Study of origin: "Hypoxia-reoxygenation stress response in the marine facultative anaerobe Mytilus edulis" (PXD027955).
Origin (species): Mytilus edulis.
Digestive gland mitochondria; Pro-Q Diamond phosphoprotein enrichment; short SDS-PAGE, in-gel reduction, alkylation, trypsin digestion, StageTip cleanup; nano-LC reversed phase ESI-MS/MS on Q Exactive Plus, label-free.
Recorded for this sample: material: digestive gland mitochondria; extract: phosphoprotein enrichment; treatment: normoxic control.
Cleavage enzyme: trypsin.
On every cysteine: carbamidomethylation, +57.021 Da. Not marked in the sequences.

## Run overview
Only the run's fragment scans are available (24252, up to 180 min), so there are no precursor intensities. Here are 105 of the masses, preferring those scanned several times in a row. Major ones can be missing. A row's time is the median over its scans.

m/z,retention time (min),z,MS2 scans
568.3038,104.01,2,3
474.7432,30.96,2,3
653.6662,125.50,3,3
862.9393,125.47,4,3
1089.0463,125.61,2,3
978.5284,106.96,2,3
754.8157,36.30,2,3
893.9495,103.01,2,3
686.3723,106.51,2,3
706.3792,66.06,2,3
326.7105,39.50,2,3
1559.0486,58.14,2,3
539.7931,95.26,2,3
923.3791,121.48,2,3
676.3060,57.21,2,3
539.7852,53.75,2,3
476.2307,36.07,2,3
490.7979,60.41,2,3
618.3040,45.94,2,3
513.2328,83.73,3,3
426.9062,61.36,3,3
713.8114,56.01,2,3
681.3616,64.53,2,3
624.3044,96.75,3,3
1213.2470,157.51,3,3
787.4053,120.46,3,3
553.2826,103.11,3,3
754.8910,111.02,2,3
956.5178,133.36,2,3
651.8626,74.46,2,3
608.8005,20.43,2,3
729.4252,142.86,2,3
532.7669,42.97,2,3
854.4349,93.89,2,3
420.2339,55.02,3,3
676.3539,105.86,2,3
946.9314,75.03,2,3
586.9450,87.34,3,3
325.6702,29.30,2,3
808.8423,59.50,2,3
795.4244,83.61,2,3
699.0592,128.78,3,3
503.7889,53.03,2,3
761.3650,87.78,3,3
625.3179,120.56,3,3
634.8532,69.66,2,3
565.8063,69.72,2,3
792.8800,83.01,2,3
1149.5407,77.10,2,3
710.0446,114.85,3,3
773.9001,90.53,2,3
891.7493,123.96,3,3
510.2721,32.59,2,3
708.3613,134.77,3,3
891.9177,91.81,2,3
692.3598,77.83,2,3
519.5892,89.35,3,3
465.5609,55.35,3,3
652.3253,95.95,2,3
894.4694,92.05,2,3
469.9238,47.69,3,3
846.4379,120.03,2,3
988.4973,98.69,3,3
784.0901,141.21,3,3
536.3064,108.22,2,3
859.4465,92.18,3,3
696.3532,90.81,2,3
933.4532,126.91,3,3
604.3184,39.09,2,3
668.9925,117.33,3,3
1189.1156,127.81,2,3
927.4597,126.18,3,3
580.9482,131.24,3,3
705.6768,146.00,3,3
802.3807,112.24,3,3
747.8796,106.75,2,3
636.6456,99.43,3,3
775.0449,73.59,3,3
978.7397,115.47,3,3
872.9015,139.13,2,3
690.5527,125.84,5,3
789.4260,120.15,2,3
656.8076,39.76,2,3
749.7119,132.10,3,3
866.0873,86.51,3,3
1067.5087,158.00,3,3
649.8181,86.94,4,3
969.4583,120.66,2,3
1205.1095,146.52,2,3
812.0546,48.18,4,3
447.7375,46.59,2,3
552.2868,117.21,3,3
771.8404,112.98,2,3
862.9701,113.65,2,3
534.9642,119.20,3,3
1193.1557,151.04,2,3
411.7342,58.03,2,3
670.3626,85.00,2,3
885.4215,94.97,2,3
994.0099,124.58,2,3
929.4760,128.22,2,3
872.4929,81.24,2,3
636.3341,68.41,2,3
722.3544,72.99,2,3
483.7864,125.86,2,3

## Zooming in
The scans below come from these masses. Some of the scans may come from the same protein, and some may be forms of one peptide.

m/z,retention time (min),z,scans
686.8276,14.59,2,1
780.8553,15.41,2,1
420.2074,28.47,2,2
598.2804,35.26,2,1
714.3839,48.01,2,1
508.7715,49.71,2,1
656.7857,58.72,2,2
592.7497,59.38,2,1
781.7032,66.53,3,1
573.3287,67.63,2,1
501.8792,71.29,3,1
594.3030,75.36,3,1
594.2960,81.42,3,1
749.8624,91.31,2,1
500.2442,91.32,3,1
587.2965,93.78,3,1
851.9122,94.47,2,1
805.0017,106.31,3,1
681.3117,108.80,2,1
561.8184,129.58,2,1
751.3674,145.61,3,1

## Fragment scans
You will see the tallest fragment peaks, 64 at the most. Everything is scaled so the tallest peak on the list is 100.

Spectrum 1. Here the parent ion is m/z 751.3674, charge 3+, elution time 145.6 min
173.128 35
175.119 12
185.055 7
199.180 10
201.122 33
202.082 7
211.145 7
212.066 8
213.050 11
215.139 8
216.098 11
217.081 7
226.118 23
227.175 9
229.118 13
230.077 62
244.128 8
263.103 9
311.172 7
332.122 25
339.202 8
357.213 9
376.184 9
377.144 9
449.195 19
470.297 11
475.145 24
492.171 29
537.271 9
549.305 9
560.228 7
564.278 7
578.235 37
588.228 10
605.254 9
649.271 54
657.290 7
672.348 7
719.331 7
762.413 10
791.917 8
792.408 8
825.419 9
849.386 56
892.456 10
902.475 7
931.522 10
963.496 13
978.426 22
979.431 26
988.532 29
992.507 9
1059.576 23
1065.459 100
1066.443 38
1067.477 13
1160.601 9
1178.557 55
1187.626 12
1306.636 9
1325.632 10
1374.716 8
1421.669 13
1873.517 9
Fragment annotation:
175.119 → y1
449.195 → y3
578.235 → y4
649.271 → y5
849.386 → y7
978.426 → y8
1065.459 → y9
1306.636 → y11
1421.669 → y12
230.077 → b2
377.144 → b3
492.171 → b4
605.254 → b5
1187.626 → b10
560.228 → y4-H2O
212.066 → b2-H2O
213.050 → b2-NH3
475.145 → b4-NH3
588.228 → b5-NH3
202.082 → a2
173.128 → LS-CO internal
199.180 → LI-CO internal
201.122 → LS internal
217.081 → SE internal
227.175 → LI internal
229.118 → DL internal
244.128 → DK internal
263.103 → FD internal
357.213 → IDK internal
376.184 → FDL internal
470.297 → IIDK internal
979.431 → y8 13C
Rank 1: DNFDLIIDKLSEVTAENCR
P(correct): 99%

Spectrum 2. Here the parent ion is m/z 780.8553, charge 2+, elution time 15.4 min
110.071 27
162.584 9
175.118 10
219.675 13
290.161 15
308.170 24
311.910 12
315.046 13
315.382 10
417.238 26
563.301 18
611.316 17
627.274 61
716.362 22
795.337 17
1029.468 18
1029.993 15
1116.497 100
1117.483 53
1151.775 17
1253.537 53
Fragment annotation:
175.118 → y1
611.316 → y5
1029.468 → y9
1116.497 → y10
1253.537 → y11
627.274 → y11++
308.170 → b3
290.161 → b3-H2O
110.071 → H immonium
Rank 1: IGHHSTSDDSSVYR
P(correct): 90%

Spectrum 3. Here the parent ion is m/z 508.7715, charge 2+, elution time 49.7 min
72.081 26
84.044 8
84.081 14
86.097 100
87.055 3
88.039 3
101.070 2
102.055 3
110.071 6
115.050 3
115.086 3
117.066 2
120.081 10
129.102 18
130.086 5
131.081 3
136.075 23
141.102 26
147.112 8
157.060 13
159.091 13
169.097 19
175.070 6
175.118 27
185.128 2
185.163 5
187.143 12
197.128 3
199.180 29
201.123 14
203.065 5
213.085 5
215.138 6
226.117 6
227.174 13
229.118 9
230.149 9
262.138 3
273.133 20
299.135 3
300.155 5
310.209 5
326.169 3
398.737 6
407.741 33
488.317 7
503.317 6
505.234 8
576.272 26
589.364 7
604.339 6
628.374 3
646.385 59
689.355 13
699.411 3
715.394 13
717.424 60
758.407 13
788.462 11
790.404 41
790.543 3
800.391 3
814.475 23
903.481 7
Fragment annotation:
175.118 → y1
488.317 → y4
589.364 → y5
646.385 → y6
717.424 → y7
814.475 → y8
407.741 → y8++
203.065 → b2
628.374 → y6-H2O
699.411 → y7-H2O
398.737 → y8-H2O++
175.070 → a2
226.117 → PAG internal
86.097 → L/I immonium
88.039 → D immonium
Rank 1: SDPAGTSLIR
P(correct): 99%

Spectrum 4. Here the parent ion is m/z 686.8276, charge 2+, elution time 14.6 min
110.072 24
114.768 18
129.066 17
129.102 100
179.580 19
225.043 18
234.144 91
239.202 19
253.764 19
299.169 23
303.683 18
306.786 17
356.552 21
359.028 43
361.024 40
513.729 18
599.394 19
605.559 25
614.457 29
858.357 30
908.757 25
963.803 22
Fragment annotation:
234.144 → y2
858.357 → y7
129.102 → y1-H2O
110.072 → H immonium
Rank 1: KVTWHEDQDSK
P(correct): 60%

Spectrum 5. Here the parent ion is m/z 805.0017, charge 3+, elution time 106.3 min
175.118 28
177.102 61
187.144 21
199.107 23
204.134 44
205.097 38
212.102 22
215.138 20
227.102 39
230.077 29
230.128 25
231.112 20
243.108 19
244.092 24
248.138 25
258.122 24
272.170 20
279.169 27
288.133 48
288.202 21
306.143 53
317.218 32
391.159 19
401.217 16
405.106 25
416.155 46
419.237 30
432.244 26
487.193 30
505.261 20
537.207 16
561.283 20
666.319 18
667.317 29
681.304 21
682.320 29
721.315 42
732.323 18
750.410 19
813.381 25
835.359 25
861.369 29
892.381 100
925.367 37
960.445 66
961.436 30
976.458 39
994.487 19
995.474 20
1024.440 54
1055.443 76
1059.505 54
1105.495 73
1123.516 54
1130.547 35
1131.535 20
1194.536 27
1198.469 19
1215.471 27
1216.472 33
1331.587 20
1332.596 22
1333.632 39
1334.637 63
Fragment annotation:
204.134 → y2
317.218 → y3
432.244 → y4
561.283 → y5
721.315 → y6
835.359 → y7
892.381 → y8
1055.443 → y9
1215.471 → y10
205.097 → b2
306.143 → b3
288.133 → b3-H2O
401.217 → b4-H2O
177.102 → a2
391.159 → DQF internal
405.106 → CED internal
537.207 → QFM(ox)N internal
1216.472 → y10 13C
Rank 1: GFTLDQFM(ox)NQCYGNCEDLGK
P(correct): 99%

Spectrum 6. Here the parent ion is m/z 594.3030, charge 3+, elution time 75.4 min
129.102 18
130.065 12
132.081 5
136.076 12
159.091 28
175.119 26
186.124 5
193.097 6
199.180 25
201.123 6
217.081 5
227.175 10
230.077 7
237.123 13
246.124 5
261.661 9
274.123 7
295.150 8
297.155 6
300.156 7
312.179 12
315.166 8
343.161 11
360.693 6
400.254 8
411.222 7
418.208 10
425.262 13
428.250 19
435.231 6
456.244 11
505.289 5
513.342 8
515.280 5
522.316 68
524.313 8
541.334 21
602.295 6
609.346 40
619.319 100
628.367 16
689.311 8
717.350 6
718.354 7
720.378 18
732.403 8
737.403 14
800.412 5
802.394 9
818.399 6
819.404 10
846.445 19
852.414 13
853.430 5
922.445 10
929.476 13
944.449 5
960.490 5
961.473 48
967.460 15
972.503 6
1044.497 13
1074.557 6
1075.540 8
Fragment annotation:
175.119 → y1
312.179 → y2
425.262 → y3
522.316 → y4
261.661 → y4++
609.346 → y5
737.403 → y6
967.460 → y8
186.124 → b2
315.166 → b3
428.250 → b4
541.334 → b5
628.367 → b6
929.476 → b8
1044.497 → b9
295.150 → y2-NH3
505.289 → y4-NH3
720.378 → y6-NH3
360.693 → y6-NH3++
418.208 → y7-NH3++
818.399 → y14-NH3++
297.155 → b3-H2O
411.222 → b4-NH3
524.313 → b5-NH3
400.254 → a4
513.342 → a5
199.180 → IL-CO internal
201.123 → LS internal
227.175 → IL internal
300.156 → GEI internal
159.091 → W immonium
Rank 1: KGEILSWDDQSPIHR
P(correct): 99%

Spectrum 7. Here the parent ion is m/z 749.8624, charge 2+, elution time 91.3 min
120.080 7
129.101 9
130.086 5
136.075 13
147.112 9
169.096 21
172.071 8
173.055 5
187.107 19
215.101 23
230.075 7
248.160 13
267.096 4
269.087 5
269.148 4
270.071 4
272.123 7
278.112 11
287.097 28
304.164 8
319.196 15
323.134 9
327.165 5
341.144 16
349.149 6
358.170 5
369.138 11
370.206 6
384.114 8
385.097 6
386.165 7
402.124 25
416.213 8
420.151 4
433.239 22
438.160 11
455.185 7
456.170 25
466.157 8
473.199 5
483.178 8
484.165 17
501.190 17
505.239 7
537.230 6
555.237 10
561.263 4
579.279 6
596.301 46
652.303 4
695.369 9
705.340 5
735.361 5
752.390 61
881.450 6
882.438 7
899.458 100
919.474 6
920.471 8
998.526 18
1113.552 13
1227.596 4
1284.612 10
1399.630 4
Fragment annotation:
147.112 → y1
248.160 → y2
319.196 → y3
433.239 → y4
596.301 → y5
695.369 → y6
752.390 → y7
899.458 → y8
998.526 → y9
1113.552 → y10
1227.596 → y11
1284.612 → y12
1399.630 → y13
215.101 → b2
272.123 → b3
386.165 → b4
501.190 → b5
129.101 → y1-H2O
130.086 → y1-NH3
416.213 → y4-NH3
579.279 → y5-NH3
735.361 → y7-NH3
881.450 → y8-H2O
882.438 → y8-NH3
369.138 → b4-NH3
483.178 → b5-H2O
484.165 → b5-NH3
187.107 → a2
358.170 → a4
473.199 → a5
172.071 → GN internal
173.055 → DG internal
230.075 → ND internal
278.112 → YN internal
287.097 → DGN internal
304.164 → VFG internal
349.149 → YNA internal
402.124 → DGND internal
120.080 → F immonium
136.075 → Y immonium
Rank 1: VDGNDVFGVYNATK
P(correct): 99%

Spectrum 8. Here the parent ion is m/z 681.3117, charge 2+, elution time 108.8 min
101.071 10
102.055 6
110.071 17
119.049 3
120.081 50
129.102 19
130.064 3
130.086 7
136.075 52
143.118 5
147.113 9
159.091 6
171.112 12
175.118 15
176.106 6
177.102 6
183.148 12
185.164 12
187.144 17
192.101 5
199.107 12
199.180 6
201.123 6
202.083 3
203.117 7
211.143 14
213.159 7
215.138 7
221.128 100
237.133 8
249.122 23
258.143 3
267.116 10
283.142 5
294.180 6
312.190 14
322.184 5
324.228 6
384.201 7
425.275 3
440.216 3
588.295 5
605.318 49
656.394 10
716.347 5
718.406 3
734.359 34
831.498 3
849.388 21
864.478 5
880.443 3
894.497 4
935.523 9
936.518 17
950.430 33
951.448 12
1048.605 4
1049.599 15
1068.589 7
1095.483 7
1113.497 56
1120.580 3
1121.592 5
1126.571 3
Fragment annotation:
175.118 → y1
322.184 → y2
605.318 → y4
734.359 → y5
849.388 → y6
950.430 → y7
1113.497 → y8
249.122 → b2
588.295 → y4-NH3
716.347 → y5-H2O
1095.483 → y8-H2O
221.128 → a2
102.055 → E immonium
120.081 → F immonium
136.075 → Y immonium
159.091 → W immonium
Rank 1: TFYTDEPWFR
P(correct): 99%
Likely interfering peptide: TPIIAGGLFTIEK, charge 2, m/z 680.40; its peaks: y1 147.113, b2 199.107, b3 312.190, b4 425.275, y8 864.478, y10 1048.605

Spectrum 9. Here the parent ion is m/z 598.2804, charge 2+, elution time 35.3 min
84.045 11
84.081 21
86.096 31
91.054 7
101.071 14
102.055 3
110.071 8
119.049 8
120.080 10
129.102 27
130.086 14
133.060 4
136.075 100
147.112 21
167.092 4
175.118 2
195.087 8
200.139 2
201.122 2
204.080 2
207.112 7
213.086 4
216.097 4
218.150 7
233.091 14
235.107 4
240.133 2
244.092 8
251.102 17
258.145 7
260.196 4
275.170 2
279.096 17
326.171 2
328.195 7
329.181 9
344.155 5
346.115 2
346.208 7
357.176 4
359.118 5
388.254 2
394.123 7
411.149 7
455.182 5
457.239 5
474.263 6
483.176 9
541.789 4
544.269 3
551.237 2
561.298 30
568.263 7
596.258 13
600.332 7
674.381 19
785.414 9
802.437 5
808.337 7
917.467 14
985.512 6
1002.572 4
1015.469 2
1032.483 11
Fragment annotation:
147.112 → y1
218.150 → y2
346.208 → y3
474.263 → y4
561.298 → y5
674.381 → y6
802.437 → y7
917.467 → y8
1032.483 → y9
279.096 → b2
394.123 → b3
129.102 → y1-H2O
130.086 → y1-NH3
200.139 → y2-H2O
201.122 → y2-NH3
328.195 → y3-H2O
329.181 → y3-NH3
457.239 → y4-NH3
544.269 → y5-NH3
785.414 → y7-NH3
1015.469 → y9-NH3
251.102 → a2
216.097 → SQ internal
244.092 → DQ internal
344.155 → SQQ internal
357.176 → DQL internal
359.118 → DDQ internal
84.045 → Q-NH3 immonium
84.081 → K-NH3 immonium
86.096 → L/I immonium
101.071 → Q immonium
136.075 → Y immonium
Rank 1: YDDQLSQQAK
P(correct): 99%
Likely interfering peptide: CANHLPDIQK, charge 2, m/z 598.30; its peaks: y2 275.170, b3 346.115, y3 388.254, b4 483.176, b5 596.258, y5 600.332, b7 808.337

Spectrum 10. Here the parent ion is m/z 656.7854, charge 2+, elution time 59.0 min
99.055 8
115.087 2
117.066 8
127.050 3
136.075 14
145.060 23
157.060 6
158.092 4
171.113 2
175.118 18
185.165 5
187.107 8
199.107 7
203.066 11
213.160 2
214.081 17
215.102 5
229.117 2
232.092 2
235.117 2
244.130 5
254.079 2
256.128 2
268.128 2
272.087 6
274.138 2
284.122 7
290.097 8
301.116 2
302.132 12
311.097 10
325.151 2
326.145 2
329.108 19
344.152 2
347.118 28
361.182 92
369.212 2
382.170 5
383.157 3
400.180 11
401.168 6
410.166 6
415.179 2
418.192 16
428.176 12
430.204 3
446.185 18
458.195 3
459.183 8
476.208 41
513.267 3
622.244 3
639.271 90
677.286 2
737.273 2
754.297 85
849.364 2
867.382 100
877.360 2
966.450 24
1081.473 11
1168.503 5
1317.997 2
Fragment annotation: nothing assigned
Rank 1: not identified

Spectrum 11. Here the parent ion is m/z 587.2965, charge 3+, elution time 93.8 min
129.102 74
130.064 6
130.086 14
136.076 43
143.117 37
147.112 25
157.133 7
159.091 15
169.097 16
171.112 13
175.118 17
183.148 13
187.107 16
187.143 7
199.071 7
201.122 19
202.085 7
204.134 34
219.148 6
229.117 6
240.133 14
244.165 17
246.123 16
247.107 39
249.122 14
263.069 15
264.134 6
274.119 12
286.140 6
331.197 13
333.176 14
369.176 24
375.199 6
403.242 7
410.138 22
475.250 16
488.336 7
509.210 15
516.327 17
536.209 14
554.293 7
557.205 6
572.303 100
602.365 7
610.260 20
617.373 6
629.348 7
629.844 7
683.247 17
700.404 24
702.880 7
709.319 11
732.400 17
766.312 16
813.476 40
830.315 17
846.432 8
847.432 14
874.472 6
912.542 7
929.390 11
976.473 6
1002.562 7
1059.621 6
Fragment annotation:
147.112 → y1
204.134 → y2
333.176 → y3
475.250 → y5
572.303 → y6
700.404 → y7
813.476 → y8
912.542 → y9
1059.621 → y10
129.102 → y1-H2O
130.086 → y1-NH3
187.107 → y2-NH3
554.293 → y6-H2O
274.119 → b2-H2O
536.209 → b4-H2O
683.247 → b5-H2O
830.315 → b6-H2O
929.390 → b7-H2O
264.134 → a2
169.097 → PA internal
240.133 → PAA internal
263.069 → DM(ox) internal
369.176 → PAAE internal
410.138 → FDM(ox) internal
557.205 → FDM(ox)F internal
136.076 → Y immonium
Rank 1: QYFDM(ox)FVLKPAAEGK
P(correct): 99%

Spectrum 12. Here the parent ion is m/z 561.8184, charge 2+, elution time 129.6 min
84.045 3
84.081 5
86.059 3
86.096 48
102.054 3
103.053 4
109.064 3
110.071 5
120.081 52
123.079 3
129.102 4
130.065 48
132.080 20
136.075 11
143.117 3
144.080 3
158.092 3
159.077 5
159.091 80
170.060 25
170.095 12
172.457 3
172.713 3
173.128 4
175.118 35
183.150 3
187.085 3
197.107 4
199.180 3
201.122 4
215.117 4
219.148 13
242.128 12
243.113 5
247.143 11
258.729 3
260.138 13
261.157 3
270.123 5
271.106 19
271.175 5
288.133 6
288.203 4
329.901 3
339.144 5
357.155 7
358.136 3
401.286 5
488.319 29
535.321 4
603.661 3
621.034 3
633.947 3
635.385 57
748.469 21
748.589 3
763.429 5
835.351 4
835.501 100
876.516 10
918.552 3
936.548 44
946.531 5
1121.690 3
Fragment annotation:
175.118 → y1
288.203 → y2
401.286 → y3
488.319 → y4
635.385 → y5
748.469 → y6
835.501 → y7
936.548 → y8
288.133 → b2
158.092 → y1-NH3
271.175 → y2-NH3
270.123 → b2-H2O
357.155 → b3-H2O
260.138 → a2
173.128 → SL-CO internal
201.122 → SL internal
261.157 → LF internal
86.096 → L/I immonium
120.081 → F immonium
159.091 → W immonium
Rank 1: WTSLFSLLR
P(correct): 99%

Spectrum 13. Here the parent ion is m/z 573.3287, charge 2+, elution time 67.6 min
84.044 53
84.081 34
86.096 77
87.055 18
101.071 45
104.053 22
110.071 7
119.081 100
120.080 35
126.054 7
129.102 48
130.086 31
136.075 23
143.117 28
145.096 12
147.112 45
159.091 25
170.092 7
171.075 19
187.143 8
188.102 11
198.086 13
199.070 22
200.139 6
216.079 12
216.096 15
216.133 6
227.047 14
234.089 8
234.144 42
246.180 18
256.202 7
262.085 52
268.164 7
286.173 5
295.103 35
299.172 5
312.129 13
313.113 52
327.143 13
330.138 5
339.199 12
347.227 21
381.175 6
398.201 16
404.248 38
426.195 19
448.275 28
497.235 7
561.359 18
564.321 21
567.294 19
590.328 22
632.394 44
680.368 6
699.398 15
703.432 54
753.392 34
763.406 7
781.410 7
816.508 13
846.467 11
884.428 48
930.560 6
Fragment annotation:
147.112 → y1
234.144 → y2
347.227 → y3
448.275 → y4
561.359 → y5
632.394 → y6
703.432 → y7
816.508 → y8
930.560 → y9
216.096 → b2
330.138 → b3
129.102 → y1-H2O
130.086 → y1-NH3
216.133 → y2-H2O
198.086 → b2-H2O
199.070 → b2-NH3
312.129 → b3-H2O
313.113 → b3-NH3
426.195 → b4-NH3
497.235 → b5-NH3
680.368 → b7-H2O
781.410 → b8-H2O
101.071 → a1
188.102 → a2
564.321 → parent-H2O++
268.164 → ALT-H2O internal
286.173 → ALT internal
299.172 → NLA internal
84.044 → Q-NH3 immonium
84.081 → K-NH3 immonium
86.096 → L/I immonium
87.055 → N immonium
Rank 1: QSNLAALTLSK
P(correct): 99%

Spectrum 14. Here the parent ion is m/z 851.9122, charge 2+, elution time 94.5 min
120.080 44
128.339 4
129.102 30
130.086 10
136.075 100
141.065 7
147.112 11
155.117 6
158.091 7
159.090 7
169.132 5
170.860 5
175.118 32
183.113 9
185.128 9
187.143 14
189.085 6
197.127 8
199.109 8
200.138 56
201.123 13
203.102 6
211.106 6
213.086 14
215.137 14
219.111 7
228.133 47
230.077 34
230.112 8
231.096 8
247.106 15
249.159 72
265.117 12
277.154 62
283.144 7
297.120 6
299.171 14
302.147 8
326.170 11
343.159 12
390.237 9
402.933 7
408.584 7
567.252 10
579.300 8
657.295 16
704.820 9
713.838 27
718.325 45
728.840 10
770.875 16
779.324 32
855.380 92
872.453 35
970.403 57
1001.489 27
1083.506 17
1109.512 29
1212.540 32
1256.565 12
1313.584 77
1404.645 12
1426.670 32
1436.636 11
Fragment annotation:
175.118 → y1
718.325 → y5
855.380 → y6
970.403 → y7
1083.506 → y8
1212.540 → y9
1313.584 → y10
657.295 → y10++
1426.670 → y11
713.838 → y11++
277.154 → b2
390.237 → b3
158.091 → y1-NH3
249.159 → a2
187.143 → LT-CO internal
197.127 → LT-H2O internal
203.102 → TE-CO internal
213.086 → TE-H2O internal
215.137 → LT internal
231.096 → TE internal
136.075 → Y immonium
159.090 → W immonium
Rank 1: YLLTEIDHWNNER
P(correct): 99%

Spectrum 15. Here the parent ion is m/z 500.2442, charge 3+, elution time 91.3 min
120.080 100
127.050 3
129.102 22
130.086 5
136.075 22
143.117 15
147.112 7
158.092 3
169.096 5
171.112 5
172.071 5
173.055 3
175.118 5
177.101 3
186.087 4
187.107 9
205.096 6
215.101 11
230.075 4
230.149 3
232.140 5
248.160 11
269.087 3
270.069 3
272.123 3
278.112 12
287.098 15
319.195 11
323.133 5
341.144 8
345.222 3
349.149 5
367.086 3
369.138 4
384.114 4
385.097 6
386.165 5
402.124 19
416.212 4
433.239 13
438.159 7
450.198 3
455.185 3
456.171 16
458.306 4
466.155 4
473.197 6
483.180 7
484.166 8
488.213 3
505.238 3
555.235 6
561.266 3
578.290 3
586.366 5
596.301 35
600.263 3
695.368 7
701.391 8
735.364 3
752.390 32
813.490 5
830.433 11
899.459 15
The same neutral mass as scan 7, in a different charge state and at about the same time. Recurring here: scan 7's y1, y2, y3, y4, y5, y6, y7 and y8.
Fragment annotation:
147.112 → y1
248.160 → y2
319.195 → y3
433.239 → y4
596.301 → y5
695.368 → y6
752.390 → y7
899.459 → y8
215.101 → b2
272.123 → b3
386.165 → b4
600.263 → b6
129.102 → y1-H2O
130.086 → y1-NH3
230.149 → y2-H2O
416.212 → y4-NH3
578.290 → y5-H2O
735.364 → y7-NH3
369.138 → b4-NH3
483.180 → b5-H2O
484.166 → b5-NH3
187.107 → a2
158.092 → NA-CO internal
172.071 → GN internal
173.055 → DG internal
177.101 → FG-CO internal
186.087 → NA internal
205.096 → FG internal
230.075 → ND internal
278.112 → YN internal
287.098 → DGN internal
349.149 → YNA internal
402.124 → DGND internal
450.198 → YNAT internal
120.080 → F immonium
136.075 → Y immonium
Rank 1: VDGNDVFGVYNATK
P(correct): 99%

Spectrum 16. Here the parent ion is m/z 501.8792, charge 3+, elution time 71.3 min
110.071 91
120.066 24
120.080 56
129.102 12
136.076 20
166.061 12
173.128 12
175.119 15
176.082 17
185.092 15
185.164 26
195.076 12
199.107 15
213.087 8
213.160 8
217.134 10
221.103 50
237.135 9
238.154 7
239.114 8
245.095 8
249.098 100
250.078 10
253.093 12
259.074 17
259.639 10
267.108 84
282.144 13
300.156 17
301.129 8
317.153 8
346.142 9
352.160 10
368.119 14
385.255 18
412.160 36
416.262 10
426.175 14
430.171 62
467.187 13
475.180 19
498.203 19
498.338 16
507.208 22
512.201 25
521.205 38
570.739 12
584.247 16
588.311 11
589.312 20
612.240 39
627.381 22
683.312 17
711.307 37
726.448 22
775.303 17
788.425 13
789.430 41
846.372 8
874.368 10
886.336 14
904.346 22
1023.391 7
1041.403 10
Fragment annotation:
120.066 → y1
267.108 → b2
430.171 → b3
904.346 → b7
1041.403 → b8
521.205 → b8++
570.739 → b9++
300.156 → y3-CH4SO
346.142 → y3-H2O
249.098 → b2-H2O
412.160 → b3-H2O
886.336 → b7-H2O
1023.391 → b8-H2O
512.201 → b8-H2O++
239.114 → a2
237.135 → HV internal
245.095 → PM(ox) internal
253.093 → DH internal
301.129 → HY internal
352.160 → DHV internal
368.119 → DDH internal
467.187 → DDHV internal
475.180 → PFDD internal
612.240 → PFDDH internal
711.307 → PFDDHV internal
110.071 → H immonium
120.080 → F immonium
136.076 → Y immonium
Rank 1: EHYPFDDHVPM(ox)T
P(correct): 99%

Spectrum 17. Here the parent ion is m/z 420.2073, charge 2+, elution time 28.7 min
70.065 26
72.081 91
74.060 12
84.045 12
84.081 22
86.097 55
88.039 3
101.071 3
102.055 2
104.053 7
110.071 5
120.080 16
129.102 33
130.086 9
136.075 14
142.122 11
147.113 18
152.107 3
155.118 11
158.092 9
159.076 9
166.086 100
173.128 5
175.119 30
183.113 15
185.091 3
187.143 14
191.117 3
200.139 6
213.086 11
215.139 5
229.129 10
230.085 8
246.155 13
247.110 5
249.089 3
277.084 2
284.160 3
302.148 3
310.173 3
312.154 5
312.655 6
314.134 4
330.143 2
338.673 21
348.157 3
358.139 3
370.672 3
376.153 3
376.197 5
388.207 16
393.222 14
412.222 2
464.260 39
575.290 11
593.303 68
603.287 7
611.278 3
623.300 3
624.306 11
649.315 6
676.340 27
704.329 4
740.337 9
Fragment annotation:
175.119 → y1
246.155 → y2
393.222 → y3
464.260 → y4
593.303 → y5
740.337 → y6
370.672 → y6++
247.110 → b2
376.153 → b3
158.092 → y1-NH3
229.129 → y2-NH3
376.197 → y3-NH3
575.290 → y5-H2O
676.340 → y6-CH4SO
338.673 → y6-CH4SO++
183.113 → b2-CH4SO
312.154 → b3-CH4SO
358.139 → b3-H2O
348.157 → a3
388.207 → parent-CH4SO++
72.081 → V immonium
84.045 → E-H2O immonium
102.055 → E immonium
104.053 → M immonium
120.080 → F immonium
Rank 1: VM(ox)EAFAR
P(correct): 99%

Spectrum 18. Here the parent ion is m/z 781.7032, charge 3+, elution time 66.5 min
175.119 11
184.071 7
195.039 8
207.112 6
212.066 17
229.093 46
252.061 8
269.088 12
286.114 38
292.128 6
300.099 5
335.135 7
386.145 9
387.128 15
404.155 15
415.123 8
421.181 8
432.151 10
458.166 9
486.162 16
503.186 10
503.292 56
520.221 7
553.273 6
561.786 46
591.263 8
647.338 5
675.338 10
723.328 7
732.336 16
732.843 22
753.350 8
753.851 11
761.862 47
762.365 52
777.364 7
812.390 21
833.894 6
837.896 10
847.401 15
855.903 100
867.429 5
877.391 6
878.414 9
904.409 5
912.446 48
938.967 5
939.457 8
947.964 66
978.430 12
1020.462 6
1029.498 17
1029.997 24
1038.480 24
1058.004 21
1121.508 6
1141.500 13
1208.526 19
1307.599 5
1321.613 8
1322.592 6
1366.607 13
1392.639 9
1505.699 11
Fragment annotation:
175.119 → y1
503.292 → y5
675.338 → y7
561.786 → y10++
761.862 → y14++
812.390 → y15++
855.903 → y16++
912.446 → y17++
947.964 → y18++
1029.498 → y19++
1058.004 → y20++
229.093 → b2
286.114 → b3
553.273 → y10-NH3++
1307.599 → y12-NH3
1505.699 → y14-NH3
753.350 → y14-NH3++
938.967 → y18-H2O++
939.457 → y18-NH3++
212.066 → b2-NH3
269.088 → b3-NH3
432.151 → b4-NH3
503.186 → b5-NH3
292.128 → QY internal
335.135 → NGY internal
753.851 → y14-NH3++ 13C
762.365 → y14++ 13C
1029.997 → y19++ 13C
Rank 1: NNGYAISTPTSDQYRGDGIASR
P(correct): 99%
Likely interfering peptide: VPGTGSWTSVAGQCR, charge 2, m/z 781.87; its peaks: y5 591.263, y7 777.364, y8 878.414, y13 1366.607

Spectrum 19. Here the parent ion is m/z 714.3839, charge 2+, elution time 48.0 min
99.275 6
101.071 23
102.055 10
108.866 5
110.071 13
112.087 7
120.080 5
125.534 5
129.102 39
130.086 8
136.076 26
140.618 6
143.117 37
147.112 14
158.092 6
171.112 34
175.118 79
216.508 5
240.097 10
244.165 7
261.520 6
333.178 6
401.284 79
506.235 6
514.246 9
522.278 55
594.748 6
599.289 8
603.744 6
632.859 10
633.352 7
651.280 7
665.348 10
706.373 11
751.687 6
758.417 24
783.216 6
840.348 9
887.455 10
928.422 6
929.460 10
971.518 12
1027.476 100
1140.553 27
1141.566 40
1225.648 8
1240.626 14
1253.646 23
Fragment annotation:
175.118 → y1
401.284 → y3
758.417 → y6
887.455 → y7
522.278 → y8++
171.112 → b2
1027.476 → b9
514.246 → b9++
1140.553 → b10
1253.646 → b11
158.092 → y1-NH3
1141.566 → y9-NH3
1240.626 → y10-NH3
143.117 → a2
1225.648 → a11
101.071 → Q immonium
102.055 → E immonium
112.087 → R-NH3 immonium
Rank 1: AVVDRENQDLIR
P(correct): 99%

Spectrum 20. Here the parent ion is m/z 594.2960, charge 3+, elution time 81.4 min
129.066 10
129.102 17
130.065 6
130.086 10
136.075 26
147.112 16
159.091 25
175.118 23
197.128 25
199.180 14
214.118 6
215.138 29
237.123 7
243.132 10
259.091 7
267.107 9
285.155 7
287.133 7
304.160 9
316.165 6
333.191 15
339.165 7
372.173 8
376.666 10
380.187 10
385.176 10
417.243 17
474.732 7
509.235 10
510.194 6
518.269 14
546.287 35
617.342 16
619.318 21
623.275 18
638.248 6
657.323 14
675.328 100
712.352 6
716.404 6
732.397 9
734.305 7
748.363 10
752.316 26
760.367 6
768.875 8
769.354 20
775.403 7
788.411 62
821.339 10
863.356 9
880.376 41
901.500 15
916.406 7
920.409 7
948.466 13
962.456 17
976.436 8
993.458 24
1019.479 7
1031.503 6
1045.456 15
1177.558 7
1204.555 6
Fragment annotation:
175.118 → y1
304.160 → y2
417.243 → y3
546.287 → y4
675.328 → y5
788.411 → y6
901.500 → y7
243.132 → b2
380.187 → b3
509.235 → b4
623.275 → b5
752.316 → b6
376.666 → b6++
880.376 → b7
993.458 → b8
287.133 → y2-NH3
657.323 → y5-H2O
734.305 → b6-H2O
863.356 → b7-NH3
976.436 → b8-NH3
215.138 → a2
259.091 → EE internal
267.107 → EH internal
372.173 → IEE internal
510.194 → EHEN internal
Rank 1: LEHENEQLIEEIER
P(correct): 99%

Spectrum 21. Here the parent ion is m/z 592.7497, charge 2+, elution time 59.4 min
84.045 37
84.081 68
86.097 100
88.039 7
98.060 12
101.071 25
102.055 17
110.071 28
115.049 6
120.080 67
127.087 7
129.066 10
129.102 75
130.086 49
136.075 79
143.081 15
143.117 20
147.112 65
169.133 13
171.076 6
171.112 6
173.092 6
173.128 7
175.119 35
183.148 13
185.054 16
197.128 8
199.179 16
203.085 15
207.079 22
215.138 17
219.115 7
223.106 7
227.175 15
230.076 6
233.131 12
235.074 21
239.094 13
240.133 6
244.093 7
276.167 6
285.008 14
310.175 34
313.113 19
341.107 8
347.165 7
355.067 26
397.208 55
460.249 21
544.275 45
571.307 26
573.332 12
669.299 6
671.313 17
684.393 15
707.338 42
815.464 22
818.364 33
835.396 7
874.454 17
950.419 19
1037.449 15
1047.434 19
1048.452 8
Fragment annotation:
147.112 → y1
310.175 → y2
397.208 → y3
544.275 → y4
707.338 → y5
835.396 → y6
950.419 → y7
1037.449 → y8
235.074 → b2
129.102 → y1-H2O
130.086 → y1-NH3
818.364 → y6-NH3
171.076 → b2-CH4SO
207.079 → a2
84.045 → Q-NH3 immonium
84.081 → K-NH3 immonium
88.039 → D immonium
101.071 → Q immonium
120.080 → F immonium
136.075 → Y immonium
Rank 1: M(ox)SDQYFSYK
P(correct): 99%

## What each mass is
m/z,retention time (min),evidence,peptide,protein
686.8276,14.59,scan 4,KVTWHEDQDSK (uncertain),"ATAD3A_B (A0A8S3TS71), if the peptide is right"
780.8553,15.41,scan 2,IGHHSTSDDSSVYR,2-oxoisovalerate dehydrogenase subunit alpha (A0A8S3R720)
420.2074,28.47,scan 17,VM(ox)EAFAR,2-oxoisovalerate dehydrogenase subunit alpha (A0A8S3R720)
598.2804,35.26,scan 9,YDDQLSQQAK,ATAD3A_B (A0A8S3TS71)
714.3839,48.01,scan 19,AVVDRENQDLIR,ATAD3A_B (A0A8S3TS71)
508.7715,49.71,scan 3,SDPAGTSLIR,GPR158/179 extracellular domain-containing protein (A0A8S3SHR1)
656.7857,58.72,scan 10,unlabelled,-
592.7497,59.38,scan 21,M(ox)SDQYFSYK,HSac2 domain-containing protein (A0A8S3V2Y4)
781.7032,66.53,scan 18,NNGYAISTPTSDQYRGDGIASR,2-oxoisovalerate dehydrogenase subunit alpha (A0A8S3R720)
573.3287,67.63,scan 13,QSNLAALTLSK,SLC16A10 (A0A8S3QAX6)
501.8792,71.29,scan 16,EHYPFDDHVPM(ox)T,2-oxoisovalerate dehydrogenase subunit alpha (A0A8S3R720)
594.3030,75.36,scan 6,KGEILSWDDQSPIHR,2-oxoisovalerate dehydrogenase subunit alpha (A0A8S3R720)
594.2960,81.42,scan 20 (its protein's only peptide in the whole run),LEHENEQLIEEIER,carbonic anhydrase (A0A8S3UJ55) (rests on one peptide)
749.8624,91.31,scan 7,VDGNDVFGVYNATK,2-oxoisovalerate dehydrogenase subunit alpha (A0A8S3R720)
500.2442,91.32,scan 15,VDGNDVFGVYNATK,2-oxoisovalerate dehydrogenase subunit alpha (A0A8S3R720)
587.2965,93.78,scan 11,QYFDM(ox)FVLKPAAEGK,ATAD3A_B (A0A8S3TS71)
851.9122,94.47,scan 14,YLLTEIDHWNNER,a variant or close relative of HSac2 domain-containing protein (A0A8S3V2Y4)
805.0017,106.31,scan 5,GFTLDQFM(ox)NQCYGNCEDLGK,2-oxoisovalerate dehydrogenase subunit alpha (A0A8S3R720)
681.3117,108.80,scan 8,TFYTDEPWFR,GPR158/179 extracellular domain-containing protein (A0A8S3SHR1)
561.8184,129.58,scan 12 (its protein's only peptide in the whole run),WTSLFSLLR,Peroxiredoxin-like 2A (A0A8S3U1M0) (rests on one peptide)
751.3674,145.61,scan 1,DNFDLIIDKLSEVTAENCR,GPR158/179 extracellular domain-containing protein (A0A8S3SHR1)

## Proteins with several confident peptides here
- Scans 1, 3 and 8: 3 peptides of GPR158/179 extracellular domain-containing protein (MEDL_33437, A0A8S3SHR1). These scans cover residues 4-22, 622-631 and 655-664 of its 841 residues.
- Scans 2, 5, 6, 7, 15, 16, 17 and 18: 7 peptides of 2-oxoisovalerate dehydrogenase subunit alpha (MEDL_18244, A0A8S3R720). These scans cover residues 151-170, 249-270, 281-294, 316-329, 331-345, 372-378 and 418-429 of its 429 residues.
- Scans 9, 11 and 19: 3 peptides of ATAD3A_B (MEDL_49140, A0A8S3TS71). These scans cover residues 136-145, 192-203 and 482-496 of its 815 residues. Scan 4 may belong here too.
- Scans 14 and 21: 2 peptides of HSac2 domain-containing protein (MEDL_62383, A0A8S3V2Y4) or of its close relatives.